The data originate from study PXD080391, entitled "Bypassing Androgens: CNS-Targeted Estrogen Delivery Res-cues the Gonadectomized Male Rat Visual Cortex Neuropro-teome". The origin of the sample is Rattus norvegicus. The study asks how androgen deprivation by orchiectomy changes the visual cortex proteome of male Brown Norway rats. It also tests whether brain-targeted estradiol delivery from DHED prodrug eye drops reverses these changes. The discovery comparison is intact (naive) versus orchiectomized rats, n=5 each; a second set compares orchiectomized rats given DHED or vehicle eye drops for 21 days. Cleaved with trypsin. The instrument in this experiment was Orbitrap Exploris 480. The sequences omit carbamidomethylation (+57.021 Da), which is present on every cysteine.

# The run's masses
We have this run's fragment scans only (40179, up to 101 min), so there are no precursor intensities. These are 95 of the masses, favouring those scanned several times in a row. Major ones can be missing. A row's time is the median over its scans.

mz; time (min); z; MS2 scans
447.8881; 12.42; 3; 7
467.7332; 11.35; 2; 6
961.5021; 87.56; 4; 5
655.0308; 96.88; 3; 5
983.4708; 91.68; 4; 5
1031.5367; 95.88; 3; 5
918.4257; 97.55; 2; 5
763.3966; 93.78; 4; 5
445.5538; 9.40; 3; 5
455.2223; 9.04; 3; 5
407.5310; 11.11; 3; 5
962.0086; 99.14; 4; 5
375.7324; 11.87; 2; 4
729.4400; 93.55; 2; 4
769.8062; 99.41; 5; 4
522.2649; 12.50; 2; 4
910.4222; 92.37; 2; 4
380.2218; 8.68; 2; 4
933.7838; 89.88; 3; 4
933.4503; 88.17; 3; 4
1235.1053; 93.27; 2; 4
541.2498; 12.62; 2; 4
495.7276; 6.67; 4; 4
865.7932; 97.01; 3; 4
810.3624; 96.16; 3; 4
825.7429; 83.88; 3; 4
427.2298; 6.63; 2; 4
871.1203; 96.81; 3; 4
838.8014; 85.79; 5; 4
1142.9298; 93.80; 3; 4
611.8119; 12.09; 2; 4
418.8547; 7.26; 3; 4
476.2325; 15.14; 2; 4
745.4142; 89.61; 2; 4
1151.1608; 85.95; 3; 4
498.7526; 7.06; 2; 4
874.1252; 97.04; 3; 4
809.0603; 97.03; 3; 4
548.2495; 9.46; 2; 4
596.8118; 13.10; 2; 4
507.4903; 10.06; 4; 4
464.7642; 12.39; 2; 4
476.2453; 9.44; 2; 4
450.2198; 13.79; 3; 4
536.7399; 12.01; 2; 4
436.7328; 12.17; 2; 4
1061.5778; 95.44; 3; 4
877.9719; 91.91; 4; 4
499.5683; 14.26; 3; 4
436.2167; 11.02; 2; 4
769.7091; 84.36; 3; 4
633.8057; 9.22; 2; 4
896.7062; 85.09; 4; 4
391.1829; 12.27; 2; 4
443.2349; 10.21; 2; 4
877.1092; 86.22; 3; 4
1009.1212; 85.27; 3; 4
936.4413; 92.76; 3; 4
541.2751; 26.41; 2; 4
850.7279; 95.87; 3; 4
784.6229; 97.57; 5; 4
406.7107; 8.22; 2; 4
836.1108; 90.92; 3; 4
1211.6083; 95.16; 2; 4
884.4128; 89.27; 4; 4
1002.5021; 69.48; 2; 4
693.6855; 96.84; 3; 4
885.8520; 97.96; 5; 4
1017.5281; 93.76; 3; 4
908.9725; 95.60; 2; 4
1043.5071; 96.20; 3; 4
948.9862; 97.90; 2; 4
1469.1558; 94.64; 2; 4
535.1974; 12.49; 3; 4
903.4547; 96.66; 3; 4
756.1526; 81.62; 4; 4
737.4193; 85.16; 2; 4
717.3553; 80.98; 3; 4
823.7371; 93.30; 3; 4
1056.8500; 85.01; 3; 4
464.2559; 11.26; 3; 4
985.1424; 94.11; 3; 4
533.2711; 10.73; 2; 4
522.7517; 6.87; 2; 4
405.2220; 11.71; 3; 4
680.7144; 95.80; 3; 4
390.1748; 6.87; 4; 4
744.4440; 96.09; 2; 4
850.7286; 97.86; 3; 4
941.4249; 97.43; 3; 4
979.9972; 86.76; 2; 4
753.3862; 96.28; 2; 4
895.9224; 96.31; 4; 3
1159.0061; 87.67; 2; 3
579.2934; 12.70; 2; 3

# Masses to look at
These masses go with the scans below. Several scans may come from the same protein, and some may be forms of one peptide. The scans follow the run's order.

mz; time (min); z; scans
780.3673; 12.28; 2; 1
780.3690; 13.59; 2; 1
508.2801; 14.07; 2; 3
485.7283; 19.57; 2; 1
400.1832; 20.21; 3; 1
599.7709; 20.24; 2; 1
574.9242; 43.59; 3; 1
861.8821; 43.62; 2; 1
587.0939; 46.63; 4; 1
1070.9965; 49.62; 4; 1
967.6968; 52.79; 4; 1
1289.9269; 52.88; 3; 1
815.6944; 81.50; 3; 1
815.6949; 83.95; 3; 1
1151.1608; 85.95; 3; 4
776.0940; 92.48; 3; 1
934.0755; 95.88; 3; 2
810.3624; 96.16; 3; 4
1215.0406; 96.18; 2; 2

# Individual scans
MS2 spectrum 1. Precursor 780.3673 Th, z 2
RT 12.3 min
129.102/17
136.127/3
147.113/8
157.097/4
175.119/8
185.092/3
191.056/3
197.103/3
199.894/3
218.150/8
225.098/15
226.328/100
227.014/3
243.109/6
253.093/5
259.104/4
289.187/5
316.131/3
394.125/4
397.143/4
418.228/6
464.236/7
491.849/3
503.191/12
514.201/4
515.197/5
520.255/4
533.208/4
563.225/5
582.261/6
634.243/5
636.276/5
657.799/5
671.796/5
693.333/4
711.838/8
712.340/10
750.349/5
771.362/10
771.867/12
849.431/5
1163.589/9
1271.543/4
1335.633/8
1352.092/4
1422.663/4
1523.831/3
Peptide call: HSGN[+0.9840]GKEGSSVTEAAK
Estimated probability: 98%
From: Erythrocyte membrane protein band 4.1-like 3 (Epb41l3, A6KF70)
Annotated peaks:
129.102 y1-18
225.098 b2
771.867 precursor-18^2 iso1
771.362 precursor-18^2
712.340 y15^2 iso1
1163.589 y12
711.838 y15^2
218.150 y2
1335.633 y14
147.113 y1
582.261 b6
418.228 y4
636.276 b13^2
671.796 b14^2
289.187 y3
849.431 y9
1271.543 b13
397.143 b4
1422.663 y15
197.103 a2

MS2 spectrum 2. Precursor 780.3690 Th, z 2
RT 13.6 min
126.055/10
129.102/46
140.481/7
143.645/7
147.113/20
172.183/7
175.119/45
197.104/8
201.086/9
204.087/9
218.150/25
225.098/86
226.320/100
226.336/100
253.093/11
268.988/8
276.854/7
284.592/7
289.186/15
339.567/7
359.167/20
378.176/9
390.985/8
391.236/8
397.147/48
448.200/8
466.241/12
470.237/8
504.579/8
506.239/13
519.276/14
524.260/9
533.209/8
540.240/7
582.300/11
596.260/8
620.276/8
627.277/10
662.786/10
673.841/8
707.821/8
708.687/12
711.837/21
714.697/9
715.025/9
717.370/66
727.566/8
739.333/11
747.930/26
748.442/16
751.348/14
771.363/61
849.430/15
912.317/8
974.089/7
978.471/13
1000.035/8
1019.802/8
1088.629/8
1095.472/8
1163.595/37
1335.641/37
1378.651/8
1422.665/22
Same precursor as scan 1. The peaks in common include scan 1's y1, y2, y3, y9, y12, y14, y15 and y15^2.
Peptide call: HSGN[+0.9840]GKEGSSVTEAAK
Estimated probability: 99%
From: Erythrocyte membrane protein band 4.1-like 3 (Epb41l3, A6KF70)
Annotated peaks:
225.098 b2
771.363 precursor-18^2
397.147 b4
129.102 y1-18
1163.595 y12
1335.641 y14
218.150 y2
1422.665 y15
711.837 y15^2
147.113 y1
289.186 y3
849.430 y9
519.276 y5
978.471 y10
582.300 y12^2
662.786 b14-18^2
627.277 b13-18^2
197.104 a2

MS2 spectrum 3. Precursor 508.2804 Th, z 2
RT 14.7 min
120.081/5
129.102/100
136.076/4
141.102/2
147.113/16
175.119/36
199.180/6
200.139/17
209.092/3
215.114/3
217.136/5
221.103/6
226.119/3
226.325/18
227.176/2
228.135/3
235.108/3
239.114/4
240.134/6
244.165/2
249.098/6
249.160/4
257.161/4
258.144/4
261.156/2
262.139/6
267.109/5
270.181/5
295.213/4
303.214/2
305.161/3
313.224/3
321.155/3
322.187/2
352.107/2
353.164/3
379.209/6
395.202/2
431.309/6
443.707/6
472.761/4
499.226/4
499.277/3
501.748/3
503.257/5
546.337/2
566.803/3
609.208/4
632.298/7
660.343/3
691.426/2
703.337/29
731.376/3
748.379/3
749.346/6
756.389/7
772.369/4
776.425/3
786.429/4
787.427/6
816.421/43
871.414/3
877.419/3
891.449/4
Peptide call: AKLAEQAER
Estimated probability: 99%
From: 14-3-3 protein epsilon (Ywhae, P62260) (or a close relative)
Annotated peaks:
816.421 y7
175.119 y1
703.337 y6
200.139 b2
632.298 y5
503.257 y4
295.213 b3-18
472.761 y8^2
313.224 b3
499.277 precursor-18^2

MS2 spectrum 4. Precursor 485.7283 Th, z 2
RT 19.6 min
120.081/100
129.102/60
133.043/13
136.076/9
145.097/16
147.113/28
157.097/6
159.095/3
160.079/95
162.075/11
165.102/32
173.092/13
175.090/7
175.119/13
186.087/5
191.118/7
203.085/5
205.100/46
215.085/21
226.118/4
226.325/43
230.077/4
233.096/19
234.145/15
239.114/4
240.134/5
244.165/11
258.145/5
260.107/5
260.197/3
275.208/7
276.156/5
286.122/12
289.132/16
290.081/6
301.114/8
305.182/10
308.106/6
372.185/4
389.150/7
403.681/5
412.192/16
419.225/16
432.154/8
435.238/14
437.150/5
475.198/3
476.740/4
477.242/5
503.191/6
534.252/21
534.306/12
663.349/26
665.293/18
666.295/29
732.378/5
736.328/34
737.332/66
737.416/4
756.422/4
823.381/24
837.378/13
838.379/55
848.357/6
Peptide call: FCEVCKK
Estimated probability: 99%
From: Prosaposin (Psap, P10960)
Annotated peaks:
120.081 F immonium
129.102 y1-18
147.113 y1
663.349 y5
823.381 y6
412.192 y6^2
435.238 y3
133.043 C(cam) immonium
534.306 y4
389.150 internal CEV
275.208 y2
308.106 b2
437.150 b3
403.681 y6-17^2

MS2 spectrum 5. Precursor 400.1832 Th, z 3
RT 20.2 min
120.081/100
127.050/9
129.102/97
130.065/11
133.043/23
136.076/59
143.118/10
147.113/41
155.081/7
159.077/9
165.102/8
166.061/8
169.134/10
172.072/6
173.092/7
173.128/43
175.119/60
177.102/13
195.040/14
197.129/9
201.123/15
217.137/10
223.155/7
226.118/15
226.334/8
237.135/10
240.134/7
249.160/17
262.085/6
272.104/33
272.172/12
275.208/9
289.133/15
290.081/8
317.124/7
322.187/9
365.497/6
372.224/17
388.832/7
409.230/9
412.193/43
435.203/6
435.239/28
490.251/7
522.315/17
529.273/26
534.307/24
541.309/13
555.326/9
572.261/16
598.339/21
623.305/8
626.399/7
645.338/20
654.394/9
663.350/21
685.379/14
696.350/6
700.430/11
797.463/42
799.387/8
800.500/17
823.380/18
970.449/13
Relative to scan 4, the neutral mass is about 228.09 Da heavier. The peaks in common include that scan's y1, y2, y3, y4, y5, y6 and y6^2.
Peptide call: NGGFCEVCKK
Estimated probability: 99%
From: Prosaposin (Psap, P10960)
Annotated peaks:
120.081 F immonium
129.102 y1-18
412.193 y6^2
147.113 y1
435.239 y3
534.307 y4
133.043 C(cam) immonium
663.350 y5
645.338 y5-18
823.380 y6
970.449 y7
275.208 y2
172.072 b2

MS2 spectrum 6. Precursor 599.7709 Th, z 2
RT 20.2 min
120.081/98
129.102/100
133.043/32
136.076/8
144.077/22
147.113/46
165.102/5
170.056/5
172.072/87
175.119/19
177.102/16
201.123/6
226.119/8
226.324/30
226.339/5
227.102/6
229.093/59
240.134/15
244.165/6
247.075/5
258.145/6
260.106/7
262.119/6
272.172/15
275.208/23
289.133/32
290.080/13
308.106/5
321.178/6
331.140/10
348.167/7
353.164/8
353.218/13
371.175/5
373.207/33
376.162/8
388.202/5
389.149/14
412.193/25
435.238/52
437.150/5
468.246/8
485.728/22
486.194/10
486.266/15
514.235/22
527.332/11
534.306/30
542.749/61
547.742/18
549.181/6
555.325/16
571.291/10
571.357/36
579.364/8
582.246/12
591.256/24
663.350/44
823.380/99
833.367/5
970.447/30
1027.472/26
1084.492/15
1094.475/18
The same neutral mass as scan 5, in a different charge state and at about the same time. Shared peaks include scan 5's y1, y2, y3, y4, y5, y6, y6^2 and y7.
Peptide call: NGGFCEVCKK
Estimated probability: 99%
From: Prosaposin (Psap, P10960)
Annotated peaks:
129.102 y1-18
823.380 y6
120.081 F immonium
172.072 b2
542.749 y9^2
229.093 b3
435.238 y3
147.113 y1
663.350 y5
289.133 internal CK
133.043 C(cam) immonium
970.447 y7
534.306 y4
1027.472 y8
412.193 y6^2
591.256 precursor-17^2
275.208 y2
514.235 y8^2
485.728 y7^2
144.077 a2
1084.492 y9
389.149 internal CEV
290.080 internal CE
376.162 b4
348.167 a4
260.106 internal VC
549.181 internal CEVC
262.119 internal GGF
308.106 internal FC
437.150 internal FCE
388.202 internal VCK

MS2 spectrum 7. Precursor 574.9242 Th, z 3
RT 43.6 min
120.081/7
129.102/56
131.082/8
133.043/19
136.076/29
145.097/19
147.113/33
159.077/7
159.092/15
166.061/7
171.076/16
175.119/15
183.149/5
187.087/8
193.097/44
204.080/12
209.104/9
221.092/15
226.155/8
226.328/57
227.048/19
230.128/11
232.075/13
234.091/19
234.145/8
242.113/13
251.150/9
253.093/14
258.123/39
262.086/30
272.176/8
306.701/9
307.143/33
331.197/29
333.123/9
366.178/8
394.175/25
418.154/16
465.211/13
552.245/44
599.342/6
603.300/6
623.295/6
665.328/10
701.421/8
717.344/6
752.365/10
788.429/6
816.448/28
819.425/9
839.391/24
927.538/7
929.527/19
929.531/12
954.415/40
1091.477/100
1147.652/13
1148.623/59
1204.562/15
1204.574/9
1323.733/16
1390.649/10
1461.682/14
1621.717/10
Peptide call: TCAWIHDSSLSASCK
Estimated probability: 99%
From: Prosaposin (Psap, P10960)
Annotated peaks:
1091.477 y10
129.102 y1-18
552.245 y5
954.415 y9
147.113 y1
307.143 y2
262.086 b2
394.175 y3
839.391 y8
133.043 C(cam) immonium
234.091 a2
418.154 internal CAW
1204.562 y11
159.092 W immonium
1461.682 y13
465.211 y4
665.328 y6
1621.717 y14
1390.649 y12
752.365 y7
333.123 b3
366.178 internal IHD
Further peaks fit a co-eluting peptide: GYLDKLEPSK [z=2] - b2 221.092, y2 234.145, y3 331.197, y6 701.421, y7 816.448, b7 819.425, y8 929.531

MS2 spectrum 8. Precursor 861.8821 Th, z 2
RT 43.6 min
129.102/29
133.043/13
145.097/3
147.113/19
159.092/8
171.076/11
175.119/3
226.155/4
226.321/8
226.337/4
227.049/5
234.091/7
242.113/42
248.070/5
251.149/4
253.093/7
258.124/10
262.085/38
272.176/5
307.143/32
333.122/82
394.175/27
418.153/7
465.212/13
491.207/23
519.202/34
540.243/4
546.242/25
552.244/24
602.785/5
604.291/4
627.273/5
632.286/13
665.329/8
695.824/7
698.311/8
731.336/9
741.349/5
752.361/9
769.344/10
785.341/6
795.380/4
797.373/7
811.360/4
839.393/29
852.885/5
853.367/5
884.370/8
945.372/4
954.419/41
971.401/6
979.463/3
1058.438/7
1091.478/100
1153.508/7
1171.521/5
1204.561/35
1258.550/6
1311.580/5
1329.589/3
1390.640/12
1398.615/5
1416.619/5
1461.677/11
The same neutral mass as scan 7, at another charge and at about the same time. Recurring here: scan 7's y6, y7, y8, y9, y10, y11, y12 and y13.
Peptide call: TCAWIHDSSLSASCK
Estimated probability: 99%
From: Prosaposin (Psap, P10960)
Annotated peaks:
1091.478 y10
333.122 b3
954.419 y9
262.085 b2
1204.561 y11
519.202 b4
307.143 y2
129.102 y1-18
839.393 y8
394.175 y3
546.242 y10^2
552.244 y5
491.207 a4
147.113 y1
133.043 C(cam) immonium
465.212 y4
632.286 b5
1390.640 y12
1461.677 y13
769.344 b6
258.124 internal AW
731.336 y13^2
752.361 y7
665.329 y6
884.370 b7
159.092 W immonium
253.093 internal HD
1058.438 b9
234.091 a2
1153.508 b10-18
418.153 internal CAW
695.824 y12^2
971.401 b8
1258.550 b11
853.367 precursor-17^2
1398.615 b13-18
602.785 y11^2
1311.580 b12-18
1416.619 b13
741.349 a6
248.070 internal SC
1171.521 b10
604.291 a5
811.360 y14^2
251.149 internal IH
1329.589 b12

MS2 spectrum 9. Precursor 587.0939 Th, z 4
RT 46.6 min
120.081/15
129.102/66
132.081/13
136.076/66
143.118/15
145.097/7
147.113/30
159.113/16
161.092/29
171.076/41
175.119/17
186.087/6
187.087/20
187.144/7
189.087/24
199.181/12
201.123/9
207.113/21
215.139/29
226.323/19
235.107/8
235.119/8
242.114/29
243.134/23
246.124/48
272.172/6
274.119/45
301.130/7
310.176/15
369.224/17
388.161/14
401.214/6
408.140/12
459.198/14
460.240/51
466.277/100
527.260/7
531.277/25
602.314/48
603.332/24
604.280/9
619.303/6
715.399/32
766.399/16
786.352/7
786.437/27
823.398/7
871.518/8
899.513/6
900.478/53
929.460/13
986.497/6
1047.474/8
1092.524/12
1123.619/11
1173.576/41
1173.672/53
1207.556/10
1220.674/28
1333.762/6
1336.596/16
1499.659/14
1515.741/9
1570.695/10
Peptide call: LLHKYPFILPHQQVDKGAIK
Estimated probability: 90%
From: Malignant T-cell-amplified sequence 1 (Mcts1, Q4G009)
Annotated peaks:
129.102 y1-18
136.076 Y immonium
147.113 y1
1220.674 y11
120.081 F immonium
199.181 a2
1123.619 y10
871.518 a7
899.513 b7
1333.762 y12
Further peaks fit a co-eluting peptide: STAYEDYYYHPPPR [z=3] - y1 175.119, b2 189.087, y2 272.172, y3 369.224, y4 466.277, y5 603.332, y6 766.399, y7 929.460, y8 1092.524, y9 1207.556, y10 1336.596, y11 1499.659, y12 1570.695

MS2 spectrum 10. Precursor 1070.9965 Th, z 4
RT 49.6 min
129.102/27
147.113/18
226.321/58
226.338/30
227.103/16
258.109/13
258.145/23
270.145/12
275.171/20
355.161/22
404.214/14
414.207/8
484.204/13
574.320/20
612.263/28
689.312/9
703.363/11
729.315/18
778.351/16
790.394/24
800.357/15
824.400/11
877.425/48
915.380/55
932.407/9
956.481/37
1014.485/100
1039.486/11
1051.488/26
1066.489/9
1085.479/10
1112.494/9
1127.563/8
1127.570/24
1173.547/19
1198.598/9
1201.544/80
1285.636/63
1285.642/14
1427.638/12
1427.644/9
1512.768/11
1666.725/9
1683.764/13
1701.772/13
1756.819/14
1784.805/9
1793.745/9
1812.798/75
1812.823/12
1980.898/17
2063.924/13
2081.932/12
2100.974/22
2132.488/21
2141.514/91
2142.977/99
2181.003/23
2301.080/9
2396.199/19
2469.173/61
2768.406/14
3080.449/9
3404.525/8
Peptide call: EQRGEEADKSAPEQEQPATVSQEEDQVSAIHSSEGLEQK
Estimated probability: 99%
From: Erythrocyte membrane protein band 4.1-like 3 (Epb41l3, A6KF70)
Annotated peaks:
1014.485 y9
1201.544 b11
1812.798 b16
1285.636 y12
2469.173 y23
915.380 b8
877.425 y8
612.263 internal PEQEQ
129.102 y1-18
790.394 y7
1127.570 y10
2181.003 b20
258.145 y2-17
2100.974 y19
355.161 internal PEQ
574.320 y5
275.171 y2
1173.547 a11
729.315 b6
147.113 y1
1980.898 b18
778.351 b14^2
227.103 internal PE
800.357 b7
1756.819 y16
404.214 y3
484.204 internal PEQE
258.109 b2
2063.924 b19-18
270.145 internal PAT
1427.638 b13
2081.932 b19
703.363 y6
1512.768 y14
2301.080 y21
3080.449 y28
1666.725 b15-18
1784.805 a16
1112.494 b10-18
1066.489 precursor-18^4
1198.598 y11
414.207 b3
3404.525 b31

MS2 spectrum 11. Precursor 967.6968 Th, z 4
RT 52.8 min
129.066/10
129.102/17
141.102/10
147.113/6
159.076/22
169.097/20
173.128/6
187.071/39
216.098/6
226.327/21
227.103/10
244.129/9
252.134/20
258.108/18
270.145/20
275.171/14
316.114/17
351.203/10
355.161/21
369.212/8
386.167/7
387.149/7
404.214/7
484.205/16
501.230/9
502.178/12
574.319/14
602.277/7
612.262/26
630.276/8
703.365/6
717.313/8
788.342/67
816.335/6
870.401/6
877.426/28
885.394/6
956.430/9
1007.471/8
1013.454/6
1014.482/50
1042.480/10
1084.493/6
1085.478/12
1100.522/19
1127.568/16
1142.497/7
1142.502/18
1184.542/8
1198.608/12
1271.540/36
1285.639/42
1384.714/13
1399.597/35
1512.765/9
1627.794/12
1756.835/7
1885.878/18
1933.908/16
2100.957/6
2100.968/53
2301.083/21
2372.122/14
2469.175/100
Compared with scan 10, this peptide measures about 413.20 Da lighter. Recurring here: that scan's y10, y11, y12, y14, y16, y19, y21 and y23. Shifted by that mass: scan 10's b6 to 316.114 (b3 here), b7 to 387.149 (b4 here), b8 to 502.178 (b5 here), b11 to 788.342 (b8 here), b16 to 1399.597 (b13 here).
Peptide call: GEEADKSAPEQEQPATVSQEEDQVSAIHSSEGLEQK
Estimated probability: 99%
From: Erythrocyte membrane protein band 4.1-like 3 (Epb41l3, A6KF70)
Annotated peaks:
2469.175 y23
788.342 b8
2100.968 y19
1014.482 y9
1285.639 y12
187.071 b2
1271.540 b12
1399.597 b13
877.426 y8
612.262 b6-18
159.076 a2
355.161 internal PEQ
2301.083 y21
252.134 internal PAT-18
270.145 internal PAT
169.097 internal AP
1100.522 y20^2
1885.878 y17
258.108 internal EQ
316.114 b3
129.102 y1-18
1127.568 y10
484.205 internal PEQE
275.171 y2
2372.122 y22
574.319 y5
1384.714 y13
1198.608 y11
1627.794 y15
502.178 b5
227.103 internal PE
1042.480 y19-17^2
141.102 internal AP-28
244.129 internal DK
1512.765 y14
1007.471 y18^2
630.276 b6
369.212 internal PATV
386.167 internal QEQ
387.149 b4
404.214 y3
602.277 a6
1756.835 y16
1142.497 b11
147.113 y1
885.394 b9
870.401 y16-17^2
703.365 y6
216.098 internal SQ

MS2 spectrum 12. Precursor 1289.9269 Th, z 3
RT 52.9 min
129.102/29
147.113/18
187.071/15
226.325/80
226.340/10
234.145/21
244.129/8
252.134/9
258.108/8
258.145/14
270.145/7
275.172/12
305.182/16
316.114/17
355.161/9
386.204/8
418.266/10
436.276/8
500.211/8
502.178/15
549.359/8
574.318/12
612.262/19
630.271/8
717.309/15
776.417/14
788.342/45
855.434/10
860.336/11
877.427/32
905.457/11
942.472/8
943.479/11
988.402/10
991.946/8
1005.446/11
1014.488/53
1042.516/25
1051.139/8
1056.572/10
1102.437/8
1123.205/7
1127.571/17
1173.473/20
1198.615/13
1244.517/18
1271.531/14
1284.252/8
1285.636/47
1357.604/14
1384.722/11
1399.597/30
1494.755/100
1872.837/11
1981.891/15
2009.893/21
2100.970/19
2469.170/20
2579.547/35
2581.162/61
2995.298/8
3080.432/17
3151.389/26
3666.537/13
The same neutral mass as scan 11, at another charge and at about the same time. Recurring here: scan 11's y5, y8, y9, y10, y11, y12, y19 and y23.
Peptide call: GEEADKSAPEQEQPATVSQEEDQVSAIHSSEGLEQK
Estimated probability: 99%
From: Erythrocyte membrane protein band 4.1-like 3 (Epb41l3, A6KF70)
Annotated peaks:
1494.755 y14-18
1014.488 y9
1285.636 y12
788.342 b8
877.427 y8
1399.597 b13
129.102 y1-18
2469.170 y23
2100.970 y19
612.262 b6-18
147.113 y1
3080.432 y28
316.114 b3
1127.571 y10
187.071 b2
717.309 b7
502.178 b5
258.145 y2-17
1271.531 b12
1198.615 y11
574.318 y5
275.172 y2
252.134 internal PAT-18
355.161 internal PEQ
1284.252 precursor-17^3
630.271 b6
244.129 internal DK
258.108 internal EQ
386.204 y3-18
991.946 b19^2
270.145 internal PAT

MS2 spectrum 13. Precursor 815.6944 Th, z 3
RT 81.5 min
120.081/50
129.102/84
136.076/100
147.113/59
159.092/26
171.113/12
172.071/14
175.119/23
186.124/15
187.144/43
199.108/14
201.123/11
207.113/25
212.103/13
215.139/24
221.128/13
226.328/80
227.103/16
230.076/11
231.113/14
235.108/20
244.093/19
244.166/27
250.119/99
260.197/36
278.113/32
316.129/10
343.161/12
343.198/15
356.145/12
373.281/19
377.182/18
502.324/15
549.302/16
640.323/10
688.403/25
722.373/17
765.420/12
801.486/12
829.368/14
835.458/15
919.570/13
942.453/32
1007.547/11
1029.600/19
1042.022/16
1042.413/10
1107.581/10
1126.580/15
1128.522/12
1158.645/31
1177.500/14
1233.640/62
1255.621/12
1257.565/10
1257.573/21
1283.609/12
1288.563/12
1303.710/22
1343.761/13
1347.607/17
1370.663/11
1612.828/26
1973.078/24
Peptide call: NYVDQYSEVAVQM[+15.9949]MMHMQPK
Estimated probability: 35%
Competing matches: NYVDQYSEVAVQMM[+15.9949]MHMQPK, probability 30%; NYVDQYSEVAVQMMM[+15.9949]HMQPK, probability 25%
Localization is not certain.
From: Prosaposin (Psap, P10960)
Annotated peaks, taking the likeliest candidate:
136.076 Y immonium
250.119 a2
129.102 y1-18
147.113 y1
278.113 b2
244.166 y2
377.182 b3
1347.607 y11
1177.500 y9
343.161 internal VDQ
1283.609 y11-64
640.323 y5
Further peaks fit a co-eluting peptide: NGDGKEDLIWEILK [z=2] - b2 172.071, y2 260.197, y3 373.281, y4 502.324, y5 688.403, y6 801.486, b8 829.368, b9 942.453, y8 1029.600, y9 1158.645, b11 1257.573, y11 1343.761, b12 1370.663

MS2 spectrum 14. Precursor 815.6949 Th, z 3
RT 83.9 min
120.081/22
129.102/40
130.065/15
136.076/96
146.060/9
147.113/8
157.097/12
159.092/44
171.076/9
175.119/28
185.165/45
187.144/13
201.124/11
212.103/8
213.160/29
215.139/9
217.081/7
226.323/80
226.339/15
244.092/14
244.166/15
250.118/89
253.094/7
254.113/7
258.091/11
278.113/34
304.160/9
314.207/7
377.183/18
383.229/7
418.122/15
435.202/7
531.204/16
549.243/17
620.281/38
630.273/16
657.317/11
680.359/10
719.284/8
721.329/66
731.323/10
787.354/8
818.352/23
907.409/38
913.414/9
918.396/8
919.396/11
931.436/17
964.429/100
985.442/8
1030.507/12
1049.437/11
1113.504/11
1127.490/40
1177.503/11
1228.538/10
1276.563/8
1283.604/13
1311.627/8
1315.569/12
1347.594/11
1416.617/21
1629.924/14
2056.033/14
Peptide call: NYVDQYSEVAVQMMMHM[+15.9949]QPK
Estimated probability: 60%
Competing matches: NYVDQYSEVAVQMMM[+15.9949]HMQPK, probability 35%
Localization is not certain.
From: Prosaposin (Psap, P10960)
Annotated peaks, taking the likeliest candidate:
136.076 Y immonium
250.118 a2
129.102 y1-18
278.113 b2
377.183 b3
630.273 y10-17^2
244.166 y2
1283.604 y11-64
1113.504 y9-64
1177.503 y9
1049.437 y8
1347.594 y11
913.414 y15^2
1276.563 y10
147.113 y1
918.396 y7
787.354 y6
985.442 y8-64
Further peaks fit a co-eluting peptide: LVTSPCCIVTSTYGWTANMER [z=3] - y1 175.119, b2 213.160, y2 304.160, b3 314.207, y3 435.202, y4 549.243, y5 620.281, y6 721.329, b7 818.352, y7 907.409, b8 931.436, y8 964.429, b9 1030.507, y9 1127.490, y10 1228.538, y11 1315.569, y12 1416.617

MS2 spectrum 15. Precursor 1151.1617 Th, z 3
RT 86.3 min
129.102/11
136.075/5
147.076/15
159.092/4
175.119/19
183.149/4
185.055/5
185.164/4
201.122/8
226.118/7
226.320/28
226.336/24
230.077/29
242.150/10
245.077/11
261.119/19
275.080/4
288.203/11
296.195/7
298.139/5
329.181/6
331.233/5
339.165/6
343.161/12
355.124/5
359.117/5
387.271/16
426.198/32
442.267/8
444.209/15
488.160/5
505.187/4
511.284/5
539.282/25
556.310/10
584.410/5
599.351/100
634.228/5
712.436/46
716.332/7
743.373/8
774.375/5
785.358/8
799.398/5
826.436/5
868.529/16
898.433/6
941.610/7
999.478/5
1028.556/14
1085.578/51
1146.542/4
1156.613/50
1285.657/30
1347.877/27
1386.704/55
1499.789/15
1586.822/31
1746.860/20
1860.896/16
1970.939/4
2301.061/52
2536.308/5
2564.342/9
Peptide call: DNLTLWTSDMQGDGEEQNKEALQDVEDENQ
Estimated probability: 90%
From: 14-3-3 protein epsilon (Ywhae, P62260)
Annotated peaks:
426.198 b4-18
230.077 b2
539.282 b5-18
261.119 y2
444.209 b4
147.076 y1
343.161 b3
743.373 b6
488.160 y4-17
634.228 y5
159.092 W immonium
505.187 y4
Further peaks fit a co-eluting peptide: LSLQNCSLTEAGCGVLPDVLR [z=2] - y1 175.119, b2 201.122, y2 288.203, y3 387.271, b4 442.267, b5 556.310, y5 599.351, y6 712.436, y8 868.529, y9 1028.556, y10 1085.578, b10 1146.542, y11 1156.613, y12 1285.657, y13 1386.704, y14 1499.789, y15 1586.822, y16 1746.860, y17 1860.896

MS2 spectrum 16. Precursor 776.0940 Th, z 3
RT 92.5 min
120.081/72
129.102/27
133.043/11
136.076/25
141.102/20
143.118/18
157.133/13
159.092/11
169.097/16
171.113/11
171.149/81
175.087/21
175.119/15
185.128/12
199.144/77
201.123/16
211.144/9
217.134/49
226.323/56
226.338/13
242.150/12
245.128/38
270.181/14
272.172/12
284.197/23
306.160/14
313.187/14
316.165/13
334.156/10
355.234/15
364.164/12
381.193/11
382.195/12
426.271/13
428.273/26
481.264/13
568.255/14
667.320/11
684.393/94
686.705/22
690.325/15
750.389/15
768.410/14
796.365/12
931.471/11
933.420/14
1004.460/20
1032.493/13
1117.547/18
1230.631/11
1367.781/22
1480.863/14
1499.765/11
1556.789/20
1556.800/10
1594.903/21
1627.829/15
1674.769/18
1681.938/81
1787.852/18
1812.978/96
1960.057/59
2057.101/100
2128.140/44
Peptide call: VVAPFMSNIPLLLYPQDRPR
Estimated probability: 99%
From: Prosaposin (Psap, P10960)
Annotated peaks:
2057.101 y17
1812.978 y15
684.393 y11^2
1681.938 y14
171.149 a2
199.144 b2
120.081 F immonium
1960.057 y16
217.134 internal PF-28
2128.140 y18
245.128 internal PF
428.273 y3
136.076 Y immonium
1367.781 y11
1594.903 y13
141.102 internal AP-28
143.118 internal VA-28
169.097 internal AP
175.119 y1
690.325 internal PFMSNI
768.410 y6
1480.863 y12
270.181 b3
316.165 internal APF
272.172 y2
931.471 y7
171.113 internal VA
211.144 internal IP

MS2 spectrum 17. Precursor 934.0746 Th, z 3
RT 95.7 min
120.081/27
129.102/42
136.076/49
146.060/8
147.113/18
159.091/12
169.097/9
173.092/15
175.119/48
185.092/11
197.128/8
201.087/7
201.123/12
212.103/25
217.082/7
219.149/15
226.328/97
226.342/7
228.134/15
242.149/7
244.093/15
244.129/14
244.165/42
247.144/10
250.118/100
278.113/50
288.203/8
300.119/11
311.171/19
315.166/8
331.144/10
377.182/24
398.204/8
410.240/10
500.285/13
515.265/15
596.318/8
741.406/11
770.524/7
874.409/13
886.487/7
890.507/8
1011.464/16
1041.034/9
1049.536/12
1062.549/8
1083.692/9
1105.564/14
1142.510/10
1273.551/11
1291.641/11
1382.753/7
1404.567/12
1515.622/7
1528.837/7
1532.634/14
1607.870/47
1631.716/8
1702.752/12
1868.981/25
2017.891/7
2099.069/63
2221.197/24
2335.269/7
Peptide call: NYVDQYSEVAVQMMMHMQDQQPK
Estimated probability: 99%
From: a variant or close relative of Prosaposin (Psap, P10960)
Annotated peaks:
250.118 a2
278.113 b2
136.076 Y immonium
244.165 y2
129.102 y1-18
377.182 b3
147.113 y1
1011.464 y8
1532.634 y12
874.409 y7
500.285 y4
1702.752 y14
1273.551 y10
1142.510 y9
1631.716 y13
1515.622 y12-17
2017.891 y17

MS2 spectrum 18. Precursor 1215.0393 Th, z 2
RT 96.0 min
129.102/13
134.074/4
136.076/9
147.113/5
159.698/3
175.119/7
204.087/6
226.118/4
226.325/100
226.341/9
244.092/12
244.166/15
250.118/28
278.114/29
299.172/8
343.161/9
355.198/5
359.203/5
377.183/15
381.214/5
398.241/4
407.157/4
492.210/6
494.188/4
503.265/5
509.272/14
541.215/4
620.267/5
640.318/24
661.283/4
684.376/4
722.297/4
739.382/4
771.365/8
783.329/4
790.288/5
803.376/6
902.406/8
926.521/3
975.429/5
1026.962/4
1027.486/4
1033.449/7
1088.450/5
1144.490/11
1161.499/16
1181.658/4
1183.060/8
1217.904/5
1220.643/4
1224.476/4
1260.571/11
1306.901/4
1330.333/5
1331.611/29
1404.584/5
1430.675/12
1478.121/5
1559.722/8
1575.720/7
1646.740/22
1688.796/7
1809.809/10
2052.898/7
Peptide call: NYVDQYSEVAVQMMMHMQPK
Estimated probability: 99%
From: Prosaposin (Psap, P10960)
Annotated peaks:
278.114 b2
1331.611 y11
250.118 a2
640.318 y5
1646.740 y14
1161.499 y9
244.166 y2
377.183 b3
129.102 y1-18
1430.675 y12
244.092 internal DQ
1144.490 y9-17
1260.571 y10
1809.809 y15
343.161 internal VDQ
136.076 Y immonium
299.172 internal AVQ
902.406 y7
771.365 y6
1559.722 y13
1033.449 y8
2052.898 y17
492.210 b4
620.267 b5
503.265 y4
355.198 y3-17
147.113 y1
407.157 internal DQY
783.329 b6
1026.962 y17^2
494.188 internal DQYS
226.118 internal QP
398.241 internal VAVQ

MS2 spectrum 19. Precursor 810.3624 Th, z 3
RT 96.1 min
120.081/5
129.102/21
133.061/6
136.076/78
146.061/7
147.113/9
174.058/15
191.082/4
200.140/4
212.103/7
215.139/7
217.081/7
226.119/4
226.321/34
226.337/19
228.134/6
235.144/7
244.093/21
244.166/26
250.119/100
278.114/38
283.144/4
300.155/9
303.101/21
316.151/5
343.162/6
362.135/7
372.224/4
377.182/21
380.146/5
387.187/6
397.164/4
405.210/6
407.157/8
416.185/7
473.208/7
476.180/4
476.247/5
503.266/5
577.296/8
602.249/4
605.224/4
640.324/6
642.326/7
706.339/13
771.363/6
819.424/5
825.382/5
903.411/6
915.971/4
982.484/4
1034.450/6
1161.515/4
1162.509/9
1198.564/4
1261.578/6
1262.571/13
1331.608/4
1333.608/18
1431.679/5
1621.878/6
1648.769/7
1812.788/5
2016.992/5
The same neutral mass as scan 18, in a different charge state and at about the same time. Recurring here: that scan's b3, y1, y2, y4, y5, y6, y9 and y11.
Peptide call: NYVDQYSEVAVQMMMHMQPK
Estimated probability: 99%
From: Prosaposin (Psap, P10960)
Annotated peaks:
250.119 a2
136.076 Y immonium
278.114 b2
244.166 y2
377.182 b3
129.102 y1-18
244.093 internal DQ
147.113 y1
300.155 internal EVA
407.157 internal DQY
362.135 internal YSE-18
217.081 internal SE
640.324 y5
343.162 internal VDQ
771.363 y6
387.187 internal SEVA
228.134 internal VQ
503.266 y4
316.151 internal SEV
380.146 internal YSE
200.140 internal VQ-28
372.224 y3
1331.608 y11
1161.515 y9
226.119 internal QP
397.164 internal HMQ

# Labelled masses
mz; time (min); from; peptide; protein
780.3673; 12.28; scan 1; HSGN[+0.9840]GKEGSSVTEAAK; Epb41l3
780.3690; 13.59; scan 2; HSGN[+0.9840]GKEGSSVTEAAK; Epb41l3
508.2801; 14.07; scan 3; AKLAEQAER; Ywhae (or a close relative)
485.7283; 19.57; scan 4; FCEVCKK; Psap
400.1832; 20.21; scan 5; NGGFCEVCKK; Psap
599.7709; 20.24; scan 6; NGGFCEVCKK; Psap
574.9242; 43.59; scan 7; TCAWIHDSSLSASCK; Psap
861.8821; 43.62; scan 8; TCAWIHDSSLSASCK; Psap
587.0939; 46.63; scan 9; LLHKYPFILPHQQVDKGAIK; Mcts1
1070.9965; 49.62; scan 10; EQRGEEADKSAPEQEQPATVSQEEDQVSAIHSSEGLEQK; Epb41l3
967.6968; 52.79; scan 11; GEEADKSAPEQEQPATVSQEEDQVSAIHSSEGLEQK; Epb41l3
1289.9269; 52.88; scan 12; GEEADKSAPEQEQPATVSQEEDQVSAIHSSEGLEQK; Epb41l3
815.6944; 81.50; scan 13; NYVDQYSEVAVQM[+15.9949]MMHMQPK (site uncertain); Psap
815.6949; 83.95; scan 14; NYVDQYSEVAVQMMMHM[+15.9949]QPK (site uncertain); Psap
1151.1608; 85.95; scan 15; DNLTLWTSDMQGDGEEQNKEALQDVEDENQ; Ywhae
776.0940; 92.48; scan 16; VVAPFMSNIPLLLYPQDRPR; Psap
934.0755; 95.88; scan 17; NYVDQYSEVAVQMMMHMQDQQPK; a variant or close relative of Psap
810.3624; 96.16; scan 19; NYVDQYSEVAVQMMMHMQPK; Psap
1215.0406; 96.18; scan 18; NYVDQYSEVAVQMMMHMQPK; Psap

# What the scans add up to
- Scans 1, 2, 10, 11 and 12: 3 peptides of Erythrocyte membrane protein band 4.1-like 3 (Epb41l3, A6KF70). These scans cover residues 907-961 of its 1105 residues.
- Scans 3 and 15: 2 peptides of 14-3-3 protein epsilon (Ywhae, P62260). These scans cover residues 11-19 and 226-255 of its 255 residues. 1 of the peptides could also come from a close relative.
- Scans 4, 5, 6, 7, 8, 13, 14, 16, 17, 18 and 19: 6 peptides of Prosaposin (Psap, P10960) or of its close relatives.